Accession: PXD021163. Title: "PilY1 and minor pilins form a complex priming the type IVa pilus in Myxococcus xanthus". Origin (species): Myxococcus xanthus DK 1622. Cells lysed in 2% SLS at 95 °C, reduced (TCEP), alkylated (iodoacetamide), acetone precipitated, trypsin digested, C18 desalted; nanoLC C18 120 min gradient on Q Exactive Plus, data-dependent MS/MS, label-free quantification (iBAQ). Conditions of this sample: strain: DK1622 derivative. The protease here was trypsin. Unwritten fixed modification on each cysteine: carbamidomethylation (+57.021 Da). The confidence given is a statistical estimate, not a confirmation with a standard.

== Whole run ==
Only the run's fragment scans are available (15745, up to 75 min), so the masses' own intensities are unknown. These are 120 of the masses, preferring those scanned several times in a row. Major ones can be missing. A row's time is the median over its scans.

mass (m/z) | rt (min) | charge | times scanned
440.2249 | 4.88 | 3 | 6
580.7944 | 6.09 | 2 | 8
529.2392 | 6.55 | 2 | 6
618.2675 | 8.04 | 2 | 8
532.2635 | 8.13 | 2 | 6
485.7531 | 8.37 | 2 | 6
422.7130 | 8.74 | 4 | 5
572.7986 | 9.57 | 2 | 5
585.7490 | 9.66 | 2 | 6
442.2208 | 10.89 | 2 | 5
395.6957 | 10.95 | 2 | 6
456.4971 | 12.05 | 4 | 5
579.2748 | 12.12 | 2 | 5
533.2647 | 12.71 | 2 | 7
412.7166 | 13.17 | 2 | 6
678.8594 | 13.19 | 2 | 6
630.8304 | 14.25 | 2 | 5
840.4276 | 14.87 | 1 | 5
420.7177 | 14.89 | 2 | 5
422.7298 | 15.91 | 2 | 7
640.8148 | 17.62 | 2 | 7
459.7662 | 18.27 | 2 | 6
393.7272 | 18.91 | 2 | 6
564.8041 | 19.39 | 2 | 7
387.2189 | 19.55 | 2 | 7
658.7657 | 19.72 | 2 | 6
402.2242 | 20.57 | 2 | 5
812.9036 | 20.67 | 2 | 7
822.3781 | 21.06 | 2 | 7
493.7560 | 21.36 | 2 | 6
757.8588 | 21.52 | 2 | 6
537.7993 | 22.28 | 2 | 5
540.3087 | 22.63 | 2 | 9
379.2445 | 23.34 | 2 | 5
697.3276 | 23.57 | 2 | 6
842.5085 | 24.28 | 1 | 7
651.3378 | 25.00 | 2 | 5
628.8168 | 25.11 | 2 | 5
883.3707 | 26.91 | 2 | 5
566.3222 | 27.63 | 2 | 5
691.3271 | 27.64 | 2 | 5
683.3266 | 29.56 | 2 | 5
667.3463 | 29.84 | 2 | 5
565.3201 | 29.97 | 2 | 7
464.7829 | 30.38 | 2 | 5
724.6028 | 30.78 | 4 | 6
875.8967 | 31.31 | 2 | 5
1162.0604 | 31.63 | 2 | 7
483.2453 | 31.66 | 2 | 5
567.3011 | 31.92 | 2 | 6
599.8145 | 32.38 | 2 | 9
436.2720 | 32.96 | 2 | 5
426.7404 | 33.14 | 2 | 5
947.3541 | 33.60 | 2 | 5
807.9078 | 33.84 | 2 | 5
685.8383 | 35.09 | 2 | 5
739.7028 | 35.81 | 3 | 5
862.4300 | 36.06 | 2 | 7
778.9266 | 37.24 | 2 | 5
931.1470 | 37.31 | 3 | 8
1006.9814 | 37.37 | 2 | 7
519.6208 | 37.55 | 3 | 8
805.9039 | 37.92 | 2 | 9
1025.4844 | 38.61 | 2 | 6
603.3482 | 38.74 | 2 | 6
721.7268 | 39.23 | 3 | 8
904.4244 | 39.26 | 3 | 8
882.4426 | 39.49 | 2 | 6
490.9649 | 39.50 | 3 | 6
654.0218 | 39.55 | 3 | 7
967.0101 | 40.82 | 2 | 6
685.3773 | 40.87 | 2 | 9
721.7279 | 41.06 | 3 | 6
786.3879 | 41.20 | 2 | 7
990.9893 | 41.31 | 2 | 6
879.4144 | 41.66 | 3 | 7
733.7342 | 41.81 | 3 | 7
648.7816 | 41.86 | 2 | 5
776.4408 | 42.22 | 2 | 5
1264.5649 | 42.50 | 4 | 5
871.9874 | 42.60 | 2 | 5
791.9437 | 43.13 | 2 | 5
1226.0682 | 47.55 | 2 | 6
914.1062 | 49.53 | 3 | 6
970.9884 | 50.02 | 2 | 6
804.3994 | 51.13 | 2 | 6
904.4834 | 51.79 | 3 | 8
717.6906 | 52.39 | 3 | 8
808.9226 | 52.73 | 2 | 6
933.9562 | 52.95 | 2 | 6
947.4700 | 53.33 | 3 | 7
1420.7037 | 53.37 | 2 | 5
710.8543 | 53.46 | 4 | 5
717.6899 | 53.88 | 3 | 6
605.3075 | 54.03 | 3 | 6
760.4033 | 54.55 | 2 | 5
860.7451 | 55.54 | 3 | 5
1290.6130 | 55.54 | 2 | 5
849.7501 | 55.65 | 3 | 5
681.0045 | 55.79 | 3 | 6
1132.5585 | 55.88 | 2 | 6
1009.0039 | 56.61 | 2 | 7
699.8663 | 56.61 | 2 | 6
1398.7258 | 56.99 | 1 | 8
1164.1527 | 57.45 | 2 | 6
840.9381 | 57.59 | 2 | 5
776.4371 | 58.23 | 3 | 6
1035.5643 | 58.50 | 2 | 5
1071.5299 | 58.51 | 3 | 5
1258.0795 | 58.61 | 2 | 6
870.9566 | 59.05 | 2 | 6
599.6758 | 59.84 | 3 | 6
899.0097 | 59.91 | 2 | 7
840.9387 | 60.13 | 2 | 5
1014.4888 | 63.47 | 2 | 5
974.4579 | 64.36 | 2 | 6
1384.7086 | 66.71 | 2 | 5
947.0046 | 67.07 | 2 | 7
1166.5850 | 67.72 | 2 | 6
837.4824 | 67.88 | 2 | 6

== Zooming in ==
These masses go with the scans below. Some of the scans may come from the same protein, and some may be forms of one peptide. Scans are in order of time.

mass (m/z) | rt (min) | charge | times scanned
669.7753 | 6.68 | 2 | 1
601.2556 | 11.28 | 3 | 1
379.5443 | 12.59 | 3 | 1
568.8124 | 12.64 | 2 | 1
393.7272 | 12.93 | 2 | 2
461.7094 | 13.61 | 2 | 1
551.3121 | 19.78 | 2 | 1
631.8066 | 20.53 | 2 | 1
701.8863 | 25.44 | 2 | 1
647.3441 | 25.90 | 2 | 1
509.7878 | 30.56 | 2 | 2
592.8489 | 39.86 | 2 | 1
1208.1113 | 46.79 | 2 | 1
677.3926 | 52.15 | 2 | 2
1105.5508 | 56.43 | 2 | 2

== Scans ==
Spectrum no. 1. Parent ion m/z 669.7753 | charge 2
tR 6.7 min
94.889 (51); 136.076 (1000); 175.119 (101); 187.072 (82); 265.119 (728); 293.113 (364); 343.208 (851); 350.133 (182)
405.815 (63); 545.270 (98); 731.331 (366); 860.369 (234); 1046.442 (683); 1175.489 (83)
Putative IDs:
#1 YEGEEGESDPAR (confidence 99%)
Fragment matches: 136.076: immonium Y, 175.119: y1, 187.072: internal EG, 265.119: a2, 293.113: b2, 343.208: y3, 350.133: b3, 545.270: y5, 731.331: y7, 860.369: y8, 1046.442: y10, 1175.489: y11

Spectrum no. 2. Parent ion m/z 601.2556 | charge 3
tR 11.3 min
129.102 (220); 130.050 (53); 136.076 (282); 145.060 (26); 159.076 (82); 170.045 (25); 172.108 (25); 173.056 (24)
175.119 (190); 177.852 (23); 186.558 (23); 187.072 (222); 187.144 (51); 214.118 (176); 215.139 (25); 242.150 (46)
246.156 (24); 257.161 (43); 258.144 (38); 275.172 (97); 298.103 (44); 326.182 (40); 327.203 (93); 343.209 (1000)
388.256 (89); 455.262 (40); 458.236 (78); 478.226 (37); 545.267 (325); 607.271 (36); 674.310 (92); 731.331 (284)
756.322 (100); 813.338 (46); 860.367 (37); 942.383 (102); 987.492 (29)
Relative to scan 1, the neutral mass is about 463.21 Da heavier. Shared peaks include that scan's y1, y3, y5, y7 and y8. Moved by the same mass: scan 1's b2 to 756.322 (b6 here), b3 to 813.338 (b7 here).
Putative IDs:
#1 DGYKYEGEEGESDPAR (confidence 99%)
Fragment matches: 136.076: immonium Y, 145.060: a2, 159.076: internal EG-CO, 172.108: y3²⁺, 173.056: b2, 175.119: y1, 187.072: internal EG, 246.156: y2, 326.182: y3-NH3, 343.209: y3, 458.236: y4, 478.226: internal KYEG, 545.267: y5, 674.310: y6, 731.331: y7, 756.322: b6, 813.338: b7, 860.367: y8, 942.383: b8

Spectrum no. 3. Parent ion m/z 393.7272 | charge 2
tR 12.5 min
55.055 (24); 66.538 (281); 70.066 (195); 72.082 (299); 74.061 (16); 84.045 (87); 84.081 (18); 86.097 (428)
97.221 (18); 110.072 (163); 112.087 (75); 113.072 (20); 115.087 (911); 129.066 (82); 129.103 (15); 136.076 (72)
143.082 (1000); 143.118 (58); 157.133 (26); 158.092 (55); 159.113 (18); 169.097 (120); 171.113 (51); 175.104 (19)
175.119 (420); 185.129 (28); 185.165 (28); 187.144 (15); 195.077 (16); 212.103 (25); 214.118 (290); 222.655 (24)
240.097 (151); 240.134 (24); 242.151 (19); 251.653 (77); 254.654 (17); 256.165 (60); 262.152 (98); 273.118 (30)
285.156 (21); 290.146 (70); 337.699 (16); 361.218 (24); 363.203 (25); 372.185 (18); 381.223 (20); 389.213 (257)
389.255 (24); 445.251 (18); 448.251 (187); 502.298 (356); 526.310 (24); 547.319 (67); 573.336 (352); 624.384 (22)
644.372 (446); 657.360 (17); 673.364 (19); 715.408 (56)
Putative IDs:
#1 AAAALVDR (confidence 99%)
Fragment matches: 72.082: immonium V, 86.097: immonium L/I, 112.087: immonium R-NH3, 115.087: a2, 143.082: b2, 157.133: internal AL-CO, 158.092: y1-NH3, 175.119: y1, 185.129: internal AL, 214.118: b3, 251.653: y4²⁺, 256.165: internal AAL, 273.118: y2-NH3, 285.156: b4, 290.146: y2, 372.185: y3-NH3, 389.213: y3, 502.298: y4, 573.336: y5, 644.372: y6, 715.408: y7

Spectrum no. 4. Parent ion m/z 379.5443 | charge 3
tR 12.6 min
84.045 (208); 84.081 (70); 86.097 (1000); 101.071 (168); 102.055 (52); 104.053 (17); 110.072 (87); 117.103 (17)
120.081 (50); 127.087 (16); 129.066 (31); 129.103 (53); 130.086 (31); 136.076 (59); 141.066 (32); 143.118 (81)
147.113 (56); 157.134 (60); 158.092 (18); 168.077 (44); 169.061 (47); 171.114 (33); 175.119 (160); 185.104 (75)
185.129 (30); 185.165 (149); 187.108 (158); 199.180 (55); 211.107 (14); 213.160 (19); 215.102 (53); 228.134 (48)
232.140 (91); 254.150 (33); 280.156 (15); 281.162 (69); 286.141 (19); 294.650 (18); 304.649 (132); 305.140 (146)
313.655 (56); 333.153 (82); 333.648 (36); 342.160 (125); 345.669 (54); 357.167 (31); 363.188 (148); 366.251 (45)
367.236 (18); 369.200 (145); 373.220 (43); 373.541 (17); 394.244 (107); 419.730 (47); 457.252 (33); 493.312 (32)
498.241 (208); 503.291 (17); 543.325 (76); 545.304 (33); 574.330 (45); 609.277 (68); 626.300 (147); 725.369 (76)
Putative IDs:
#1 QGLIVQEHGR (confidence 99%)
Fragment matches: 84.045: immonium E-H2O, 86.097: immonium L/I, 101.071: a1, 102.055: immonium E, 110.072: immonium H, 143.118: internal GL-CO, 158.092: a2, 168.077: b2-H2O, 169.061: b2-NH3, 171.114: internal GL, 175.119: y1, 185.104: y3²⁺, 185.165: internal IV-CO, 213.160: internal IV, 228.134: internal VQ, 232.140: y2, 280.156: y7³⁺, 281.162: b3-H2O, 304.649: y5-H2O²⁺, 305.140: y5-NH3²⁺, 313.655: y5²⁺, 363.188: y6²⁺, 369.200: y3, 373.541: p-H2O³⁺, 394.244: b4-H2O, 419.730: y7²⁺, 493.312: b5-H2O, 498.241: y4, 609.277: y5-NH3, 626.300: y5, 725.369: y6

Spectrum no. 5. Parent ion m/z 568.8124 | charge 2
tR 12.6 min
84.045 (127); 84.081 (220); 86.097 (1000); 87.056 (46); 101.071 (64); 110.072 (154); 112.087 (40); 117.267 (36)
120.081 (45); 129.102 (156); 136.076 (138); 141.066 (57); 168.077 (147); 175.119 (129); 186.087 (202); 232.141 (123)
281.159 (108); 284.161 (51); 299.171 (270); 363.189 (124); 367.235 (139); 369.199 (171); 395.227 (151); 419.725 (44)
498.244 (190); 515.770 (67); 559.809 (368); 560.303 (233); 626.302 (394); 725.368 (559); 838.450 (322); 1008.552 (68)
Same neutral mass as scan 4, in a different charge state and at about the same time. Recurring here: that scan's y1, y2, y3, y4, y5, y6, y6²⁺ and y7²⁺.
Putative IDs:
#1 QGLIVQEHGR (confidence 99%)
Fragment matches: 84.045: immonium E-H2O, 86.097: immonium L/I, 101.071: a1, 110.072: immonium H, 112.087: immonium R-NH3, 168.077: b2-H2O, 175.119: y1, 186.087: b2, 232.141: y2, 281.159: b3-H2O, 299.171: b3, 363.189: y6²⁺, 369.199: y3, 395.227: b4-NH3, 419.725: y7²⁺, 498.244: y4, 559.809: p-H2O²⁺, 560.303: p-NH3²⁺, 626.302: y5, 725.368: y6, 838.450: y7, 1008.552: y9

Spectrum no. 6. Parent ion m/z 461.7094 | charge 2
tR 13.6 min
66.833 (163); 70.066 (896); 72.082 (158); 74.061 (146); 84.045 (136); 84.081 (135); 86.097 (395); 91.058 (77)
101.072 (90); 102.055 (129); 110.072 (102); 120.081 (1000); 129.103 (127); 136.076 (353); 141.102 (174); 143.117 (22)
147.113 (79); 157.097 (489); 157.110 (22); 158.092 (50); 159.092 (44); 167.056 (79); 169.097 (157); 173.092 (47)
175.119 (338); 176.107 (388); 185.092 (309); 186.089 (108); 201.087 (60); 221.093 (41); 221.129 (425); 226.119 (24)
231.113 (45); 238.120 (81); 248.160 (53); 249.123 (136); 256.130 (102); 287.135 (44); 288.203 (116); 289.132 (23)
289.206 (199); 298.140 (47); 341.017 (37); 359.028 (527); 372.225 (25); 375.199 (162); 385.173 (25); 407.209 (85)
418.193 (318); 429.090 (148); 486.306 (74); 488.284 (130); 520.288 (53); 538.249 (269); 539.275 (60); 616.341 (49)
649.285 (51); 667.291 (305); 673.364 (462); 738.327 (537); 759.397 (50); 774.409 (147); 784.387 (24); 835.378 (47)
Putative IDs:
#1 SPAEMTMR (confidence 99%)
Fragment matches: 70.066: immonium P, 74.061: immonium T, 84.045: immonium E-H2O, 102.055: immonium E, 157.097: a2, 157.110: y1-H2O, 158.092: y1-NH3, 175.119: y1, 185.092: b2, 238.120: b3-H2O, 256.130: b3, 289.132: y2-NH3, 298.140: internal PAE, 385.173: b4, 407.209: y3, 418.193: y7²⁺, 538.249: y4, 649.285: y5-H2O, 667.291: y5, 738.327: y6, 835.378: y7

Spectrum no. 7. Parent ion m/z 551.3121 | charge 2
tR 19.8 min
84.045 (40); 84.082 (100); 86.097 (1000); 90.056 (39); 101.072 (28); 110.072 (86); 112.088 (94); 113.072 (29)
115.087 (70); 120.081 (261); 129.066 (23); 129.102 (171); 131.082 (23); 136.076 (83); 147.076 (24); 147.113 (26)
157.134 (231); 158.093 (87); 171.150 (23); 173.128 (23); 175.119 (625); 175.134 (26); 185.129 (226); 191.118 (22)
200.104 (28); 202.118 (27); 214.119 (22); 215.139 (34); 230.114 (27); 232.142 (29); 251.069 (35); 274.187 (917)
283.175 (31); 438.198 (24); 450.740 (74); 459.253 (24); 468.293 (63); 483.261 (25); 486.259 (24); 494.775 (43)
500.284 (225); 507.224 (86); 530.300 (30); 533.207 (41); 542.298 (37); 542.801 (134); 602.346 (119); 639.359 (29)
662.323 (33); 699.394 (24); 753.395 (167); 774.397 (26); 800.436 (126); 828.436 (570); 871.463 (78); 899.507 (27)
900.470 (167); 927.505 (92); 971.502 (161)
Putative IDs:
#1 IAFNRPEVR (confidence 99%)
Fragment matches: 84.045: immonium E-H2O, 86.097: immonium L/I, 112.088: immonium R-NH3, 120.081: immonium F, 157.134: a2, 158.093: y1-NH3, 175.119: y1, 185.129: b2, 274.187: y2, 450.740: y7-NH3²⁺, 459.253: y7²⁺, 483.261: y4-NH3, 486.259: y8-NH3²⁺, 494.775: y8²⁺, 500.284: y4, 542.801: p-NH3²⁺, 602.346: b5, 639.359: y5-NH3, 699.394: b6, 753.395: y6-NH3, 800.436: a7, 828.436: b7, 899.507: a8, 900.470: y7-NH3, 927.505: b8, 971.502: y8-NH3

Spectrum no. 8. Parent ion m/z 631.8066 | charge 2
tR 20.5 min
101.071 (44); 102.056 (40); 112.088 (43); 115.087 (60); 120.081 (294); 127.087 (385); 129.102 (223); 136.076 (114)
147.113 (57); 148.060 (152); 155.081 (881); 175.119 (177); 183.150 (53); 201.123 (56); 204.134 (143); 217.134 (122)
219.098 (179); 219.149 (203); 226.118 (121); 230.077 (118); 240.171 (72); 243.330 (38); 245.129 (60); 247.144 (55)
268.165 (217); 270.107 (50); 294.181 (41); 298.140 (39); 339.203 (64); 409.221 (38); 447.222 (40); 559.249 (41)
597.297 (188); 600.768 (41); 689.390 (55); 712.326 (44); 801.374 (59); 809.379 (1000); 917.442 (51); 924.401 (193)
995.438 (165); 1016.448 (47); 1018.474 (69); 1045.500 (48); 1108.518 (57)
Putative IDs:
#1 GPLADPDTSYAR (confidence 99%)
Fragment matches: 112.088: immonium R-NH3, 127.087: a2, 136.076: immonium Y, 155.081: b2, 175.119: y1, 240.171: a3, 268.165: b3, 339.203: b4, 409.221: y3, 597.297: y5, 712.326: y6, 809.379: y7, 924.401: y8, 995.438: y9, 1108.518: y10

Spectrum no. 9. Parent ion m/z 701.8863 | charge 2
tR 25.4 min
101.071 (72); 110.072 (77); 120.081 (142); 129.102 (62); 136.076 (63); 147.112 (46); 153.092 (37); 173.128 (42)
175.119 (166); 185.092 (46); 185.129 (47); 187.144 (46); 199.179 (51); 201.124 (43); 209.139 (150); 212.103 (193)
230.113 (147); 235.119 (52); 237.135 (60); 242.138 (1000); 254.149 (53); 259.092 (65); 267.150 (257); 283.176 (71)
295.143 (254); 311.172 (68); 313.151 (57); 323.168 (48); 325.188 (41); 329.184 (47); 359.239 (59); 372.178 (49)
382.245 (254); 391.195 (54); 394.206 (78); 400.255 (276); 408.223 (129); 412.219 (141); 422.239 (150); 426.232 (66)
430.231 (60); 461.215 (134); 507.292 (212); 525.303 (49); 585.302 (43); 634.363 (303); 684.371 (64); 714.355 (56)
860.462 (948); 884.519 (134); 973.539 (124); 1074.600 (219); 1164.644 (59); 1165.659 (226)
Putative IDs:
#1 GATVTIPEPHPGVK (confidence 99%)
Fragment matches: 101.071: a2, 110.072: immonium H, 129.102: y1-H2O, 147.112: y1, 212.103: b3-H2O, 230.113: b3, 254.149: internal PGV, 311.172: b4-H2O, 329.184: b4, 382.245: y4-H2O, 400.255: y4, 412.219: b5-H2O, 430.231: b5, 461.215: internal PEPH, 525.303: b6-H2O, 634.363: y6, 860.462: y8, 973.539: y9, 1074.600: y10

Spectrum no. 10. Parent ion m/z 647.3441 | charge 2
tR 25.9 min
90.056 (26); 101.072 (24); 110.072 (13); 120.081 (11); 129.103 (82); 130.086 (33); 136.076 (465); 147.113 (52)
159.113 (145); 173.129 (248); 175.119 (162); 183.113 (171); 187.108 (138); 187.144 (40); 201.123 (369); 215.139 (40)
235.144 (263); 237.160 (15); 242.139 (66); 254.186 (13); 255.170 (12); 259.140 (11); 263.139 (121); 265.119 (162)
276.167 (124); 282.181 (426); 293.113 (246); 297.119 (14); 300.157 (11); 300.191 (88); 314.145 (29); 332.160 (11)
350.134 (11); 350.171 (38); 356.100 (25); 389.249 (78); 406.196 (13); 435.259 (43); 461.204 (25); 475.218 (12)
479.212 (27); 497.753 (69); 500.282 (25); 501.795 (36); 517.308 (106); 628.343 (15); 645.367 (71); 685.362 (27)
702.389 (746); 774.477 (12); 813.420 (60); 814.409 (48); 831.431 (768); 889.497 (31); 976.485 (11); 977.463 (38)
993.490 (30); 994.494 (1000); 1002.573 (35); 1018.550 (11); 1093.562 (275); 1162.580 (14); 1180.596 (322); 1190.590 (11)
Putative IDs:
#1 ISVYEGQQLTR (confidence 99%)
Fragment matches: 101.072: immonium Q, 136.076: immonium Y, 159.113: internal SV-CO, 173.129: a2, 175.119: y1, 183.113: b2-H2O, 187.108: internal SV, 187.144: internal LT-CO, 201.123: b2, 215.139: internal LT, 235.144: internal VY-CO, 259.140: y2-NH3, 263.139: internal VY, 265.119: internal YE-CO, 276.167: y2, 282.181: b3-H2O, 293.113: internal YE, 300.191: b3, 314.145: internal GQQ, 332.160: internal SVY-H2O, 350.134: internal YEG, 350.171: internal SVY, 389.249: y3, 479.212: internal SVYE, 497.753: y8²⁺, 500.282: y4-NH3, 517.308: y4, 628.343: y5-NH3, 645.367: y5, 685.362: y6-NH3, 702.389: y6, 813.420: y7-H2O, 814.409: y7-NH3, 831.431: y7, 976.485: y8-H2O, 977.463: y8-NH3, 994.494: y8, 1093.562: y9, 1162.580: y10-H2O, 1180.596: y10

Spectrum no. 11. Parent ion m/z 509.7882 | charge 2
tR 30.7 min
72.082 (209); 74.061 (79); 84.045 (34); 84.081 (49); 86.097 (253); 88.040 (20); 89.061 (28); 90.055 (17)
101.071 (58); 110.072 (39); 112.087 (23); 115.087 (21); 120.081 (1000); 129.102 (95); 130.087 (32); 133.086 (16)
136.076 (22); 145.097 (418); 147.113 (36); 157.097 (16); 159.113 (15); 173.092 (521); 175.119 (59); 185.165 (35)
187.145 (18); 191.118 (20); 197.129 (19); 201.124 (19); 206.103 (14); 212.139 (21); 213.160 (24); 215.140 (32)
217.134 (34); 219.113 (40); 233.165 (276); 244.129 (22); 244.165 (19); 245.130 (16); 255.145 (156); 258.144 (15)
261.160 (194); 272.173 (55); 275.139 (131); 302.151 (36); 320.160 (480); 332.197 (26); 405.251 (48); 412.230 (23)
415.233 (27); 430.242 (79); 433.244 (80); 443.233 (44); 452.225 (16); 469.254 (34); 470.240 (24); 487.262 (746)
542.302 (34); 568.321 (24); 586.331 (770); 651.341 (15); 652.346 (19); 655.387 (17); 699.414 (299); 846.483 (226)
Putative IDs:
#1 TAFLVGGTPR (confidence 99%)
Fragment matches: 72.082: immonium V, 74.061: a1, 86.097: immonium L/I, 112.087: immonium R-NH3, 120.081: immonium F, 129.102: internal VG-CO, 145.097: a2, 157.097: internal VG, 173.092: b2, 175.119: y1, 185.165: internal LV-CO, 191.118: internal AF-CO, 213.160: internal LV, 219.113: internal AF, 233.165: internal FL-CO, 255.145: y2-NH3, 261.160: internal FL, 272.173: y2, 302.151: b3-H2O, 320.160: b3, 332.197: internal AFL, 405.251: a4, 412.230: y4-H2O, 415.233: b4-H2O, 430.242: y4, 433.244: b4, 469.254: y5-H2O, 470.240: y5-NH3, 487.262: y5, 568.321: y6-H2O, 586.331: y6, 699.414: y7, 846.483: y8

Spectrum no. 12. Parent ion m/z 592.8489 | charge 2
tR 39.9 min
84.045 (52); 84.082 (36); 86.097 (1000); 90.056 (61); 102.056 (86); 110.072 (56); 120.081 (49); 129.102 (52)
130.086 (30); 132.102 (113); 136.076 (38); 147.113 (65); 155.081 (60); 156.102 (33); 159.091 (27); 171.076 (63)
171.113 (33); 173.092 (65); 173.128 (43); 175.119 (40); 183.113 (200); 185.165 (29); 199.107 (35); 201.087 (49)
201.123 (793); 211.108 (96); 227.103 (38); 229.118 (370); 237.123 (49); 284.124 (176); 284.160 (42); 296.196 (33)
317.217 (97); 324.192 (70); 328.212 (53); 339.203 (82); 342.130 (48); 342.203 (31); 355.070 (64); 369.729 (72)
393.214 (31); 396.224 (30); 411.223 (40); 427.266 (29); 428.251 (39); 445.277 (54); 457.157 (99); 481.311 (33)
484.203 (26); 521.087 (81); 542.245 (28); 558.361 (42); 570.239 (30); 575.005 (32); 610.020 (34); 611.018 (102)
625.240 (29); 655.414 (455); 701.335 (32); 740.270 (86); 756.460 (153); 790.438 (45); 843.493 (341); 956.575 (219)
Putative IDs:
#1 EVLSTPLQGLK (confidence 99%)
Fragment matches: 84.045: immonium E-H2O, 84.082: immonium K-NH3, 86.097: immonium L/I, 102.056: a1, 129.102: y1-H2O, 130.086: y1-NH3, 147.113: y1, 171.113: internal GL, 199.107: internal TP, 201.123: a2, 211.108: b2-H2O, 229.118: b2, 317.217: y3, 324.192: b3-H2O, 328.212: y6²⁺, 339.203: internal PLQ, 342.203: b3, 369.729: y7-H2O²⁺, 396.224: internal PLQG, 411.223: b4-H2O, 427.266: y4-H2O, 428.251: y4-NH3, 445.277: y4, 558.361: y5, 655.414: y6, 756.460: y7, 843.493: y8, 956.575: y9

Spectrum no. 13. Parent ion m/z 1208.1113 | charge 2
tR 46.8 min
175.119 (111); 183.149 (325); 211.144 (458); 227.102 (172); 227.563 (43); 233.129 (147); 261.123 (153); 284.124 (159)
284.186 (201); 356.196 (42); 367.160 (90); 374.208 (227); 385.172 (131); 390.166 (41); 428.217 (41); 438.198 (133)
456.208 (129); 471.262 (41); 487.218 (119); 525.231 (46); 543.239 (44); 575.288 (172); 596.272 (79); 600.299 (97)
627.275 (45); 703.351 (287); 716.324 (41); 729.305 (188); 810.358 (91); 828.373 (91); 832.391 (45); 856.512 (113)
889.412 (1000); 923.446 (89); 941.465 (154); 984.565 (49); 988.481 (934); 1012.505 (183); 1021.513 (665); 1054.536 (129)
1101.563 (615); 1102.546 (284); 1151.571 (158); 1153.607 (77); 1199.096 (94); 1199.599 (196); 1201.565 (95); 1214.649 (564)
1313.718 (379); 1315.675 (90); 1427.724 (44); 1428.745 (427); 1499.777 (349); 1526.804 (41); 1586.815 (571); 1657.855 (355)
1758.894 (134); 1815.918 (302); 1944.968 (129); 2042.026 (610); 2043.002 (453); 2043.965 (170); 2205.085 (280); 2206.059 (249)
Putative IDs:
#1 LPYPEGTASADVLIVGEQGGTNAR (confidence 99%)
Fragment matches: 175.119: y1, 183.149: a2, 211.144: b2, 227.102: internal PE, 233.129: internal PY-CO, 261.123: internal PY, 284.124: internal PEG, 356.196: b3-H2O, 374.208: b3, 385.172: internal PEGT, 390.166: internal YPE, 456.208: internal PEGTA, 471.262: b4, 487.218: internal PYPE, 543.239: internal PEGTAS, 575.288: y6, 600.299: b5, 703.351: y7, 832.391: y8, 889.412: y9, 988.481: y10, 1012.505: y21-H2O²⁺, 1021.513: y21²⁺, 1101.563: y11, 1151.571: y23²⁺, 1199.096: p-H2O²⁺, 1199.599: p-NH3²⁺, 1201.565: b12, 1214.649: y12, 1313.718: y13, 1427.724: b14, 1428.745: y14, 1499.777: y15, 1526.804: b15, 1586.815: y16, 1657.855: y17, 1758.894: y18, 1815.918: y19, 1944.968: y20, 2042.026: y21, 2205.085: y22

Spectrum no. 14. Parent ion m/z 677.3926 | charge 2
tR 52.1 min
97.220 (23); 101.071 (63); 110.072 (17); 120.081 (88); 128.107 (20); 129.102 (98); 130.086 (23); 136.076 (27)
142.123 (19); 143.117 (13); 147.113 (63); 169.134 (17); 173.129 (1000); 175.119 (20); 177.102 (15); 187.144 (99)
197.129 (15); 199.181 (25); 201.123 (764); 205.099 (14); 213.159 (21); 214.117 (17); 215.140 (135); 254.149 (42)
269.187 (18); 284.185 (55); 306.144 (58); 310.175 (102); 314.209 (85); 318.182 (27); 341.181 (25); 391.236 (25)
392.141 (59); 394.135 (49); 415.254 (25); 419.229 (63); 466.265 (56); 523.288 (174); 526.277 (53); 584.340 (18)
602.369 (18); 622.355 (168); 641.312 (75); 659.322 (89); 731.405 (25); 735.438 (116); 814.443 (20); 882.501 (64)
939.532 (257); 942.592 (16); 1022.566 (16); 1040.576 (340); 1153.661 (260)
Putative IDs:
#1 TVITGFIVGGVYK (confidence 99%)
Fragment matches: 120.081: immonium F, 129.102: y1-H2O, 130.086: y1-NH3, 136.076: immonium Y, 147.113: y1, 173.129: a2, 187.144: internal IT-CO, 197.129: internal IT-H2O, 201.123: b2, 213.159: internal VI, 214.117: internal VGG, 215.140: internal IT, 306.144: internal TGF, 310.175: y2, 314.209: b3, 318.182: internal GFI, 391.236: y3-H2O, 415.254: b4, 419.229: internal ITGF, 466.265: y4, 523.288: y5, 622.355: y6, 735.438: y7, 882.501: y8, 939.532: y9, 1022.566: y10-H2O, 1040.576: y10, 1153.661: y11

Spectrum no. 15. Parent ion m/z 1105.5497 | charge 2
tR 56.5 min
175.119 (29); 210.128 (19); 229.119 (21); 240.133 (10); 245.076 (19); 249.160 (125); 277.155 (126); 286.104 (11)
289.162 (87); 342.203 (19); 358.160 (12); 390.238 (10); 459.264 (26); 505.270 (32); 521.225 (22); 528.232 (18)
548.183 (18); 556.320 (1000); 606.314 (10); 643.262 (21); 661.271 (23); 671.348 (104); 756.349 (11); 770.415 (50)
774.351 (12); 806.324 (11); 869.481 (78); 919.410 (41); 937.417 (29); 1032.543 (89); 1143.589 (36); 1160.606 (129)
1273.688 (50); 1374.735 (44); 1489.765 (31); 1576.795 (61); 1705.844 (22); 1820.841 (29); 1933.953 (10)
Putative IDs:
#1 YLLDESDTIQYVVDPGIGGR (confidence 99%)
Fragment matches: 175.119: y1, 229.119: internal LD, 245.076: internal DE, 249.160: a2, 277.155: b2, 289.162: y3, 342.203: internal LLD, 358.160: internal LDE, 390.238: b3, 459.264: y5, 505.270: b4, 556.320: y6, 671.348: y7, 770.415: y8, 869.481: y9, 919.410: b8-H2O, 937.417: b8, 1032.543: y10, 1143.589: y11-NH3, 1160.606: y11, 1273.688: y12, 1374.735: y13, 1489.765: y14, 1576.795: y15, 1705.844: y16, 1933.953: y18

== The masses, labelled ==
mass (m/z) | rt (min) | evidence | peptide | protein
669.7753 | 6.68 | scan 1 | YEGEEGESDPAR | menB
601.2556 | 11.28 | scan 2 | DGYKYEGEEGESDPAR | menB
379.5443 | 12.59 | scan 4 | QGLIVQEHGR | Oligopeptide transporter, OPT family (Q1D720)
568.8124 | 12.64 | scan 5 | QGLIVQEHGR | Oligopeptide transporter, OPT family (Q1D720)
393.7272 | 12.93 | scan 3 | AAAALVDR | rplA
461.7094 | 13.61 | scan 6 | SPAEMTMR | Oligopeptide transporter, OPT family (Q1D720)
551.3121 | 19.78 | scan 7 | IAFNRPEVR | menB
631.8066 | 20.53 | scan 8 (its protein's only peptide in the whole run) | GPLADPDTSYAR | CapA family protein (Q1DGC9) (rests on one peptide)
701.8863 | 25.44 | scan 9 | GATVTIPEPHPGVK | Oligopeptide transporter, OPT family (Q1D720)
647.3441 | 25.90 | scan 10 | ISVYEGQQLTR | Oligopeptide transporter, OPT family (Q1D720)
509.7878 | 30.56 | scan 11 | TAFLVGGTPR | Oligopeptide transporter, OPT family (Q1D720)
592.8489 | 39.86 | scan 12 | EVLSTPLQGLK | Oligopeptide transporter, OPT family (Q1D720)
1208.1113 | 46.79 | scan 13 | LPYPEGTASADVLIVGEQGGTNAR | Oligopeptide transporter, OPT family (Q1D720)
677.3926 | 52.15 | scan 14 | TVITGFIVGGVYK | Oligopeptide transporter, OPT family (Q1D720)
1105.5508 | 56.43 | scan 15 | YLLDESDTIQYVVDPGIGGR | Oligopeptide transporter, OPT family (Q1D720)

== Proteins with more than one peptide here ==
- Scans 1, 2 and 7: 3 peptides of 1,4-dihydroxy-2-naphthoyl-CoA synthase (menB, Q1D7L6). These scans cover residues 35-43 and 98-113 of its 297 residues.
- Scans 4, 5, 6, 9, 10, 11, 12, 13, 14 and 15: 9 peptides of Oligopeptide transporter, OPT family (MXAN_3356, Q1D720). These scans cover residues 33-40, 148-194, 205-215, 451-460, 487-500 and 610-640 of its 821 residues.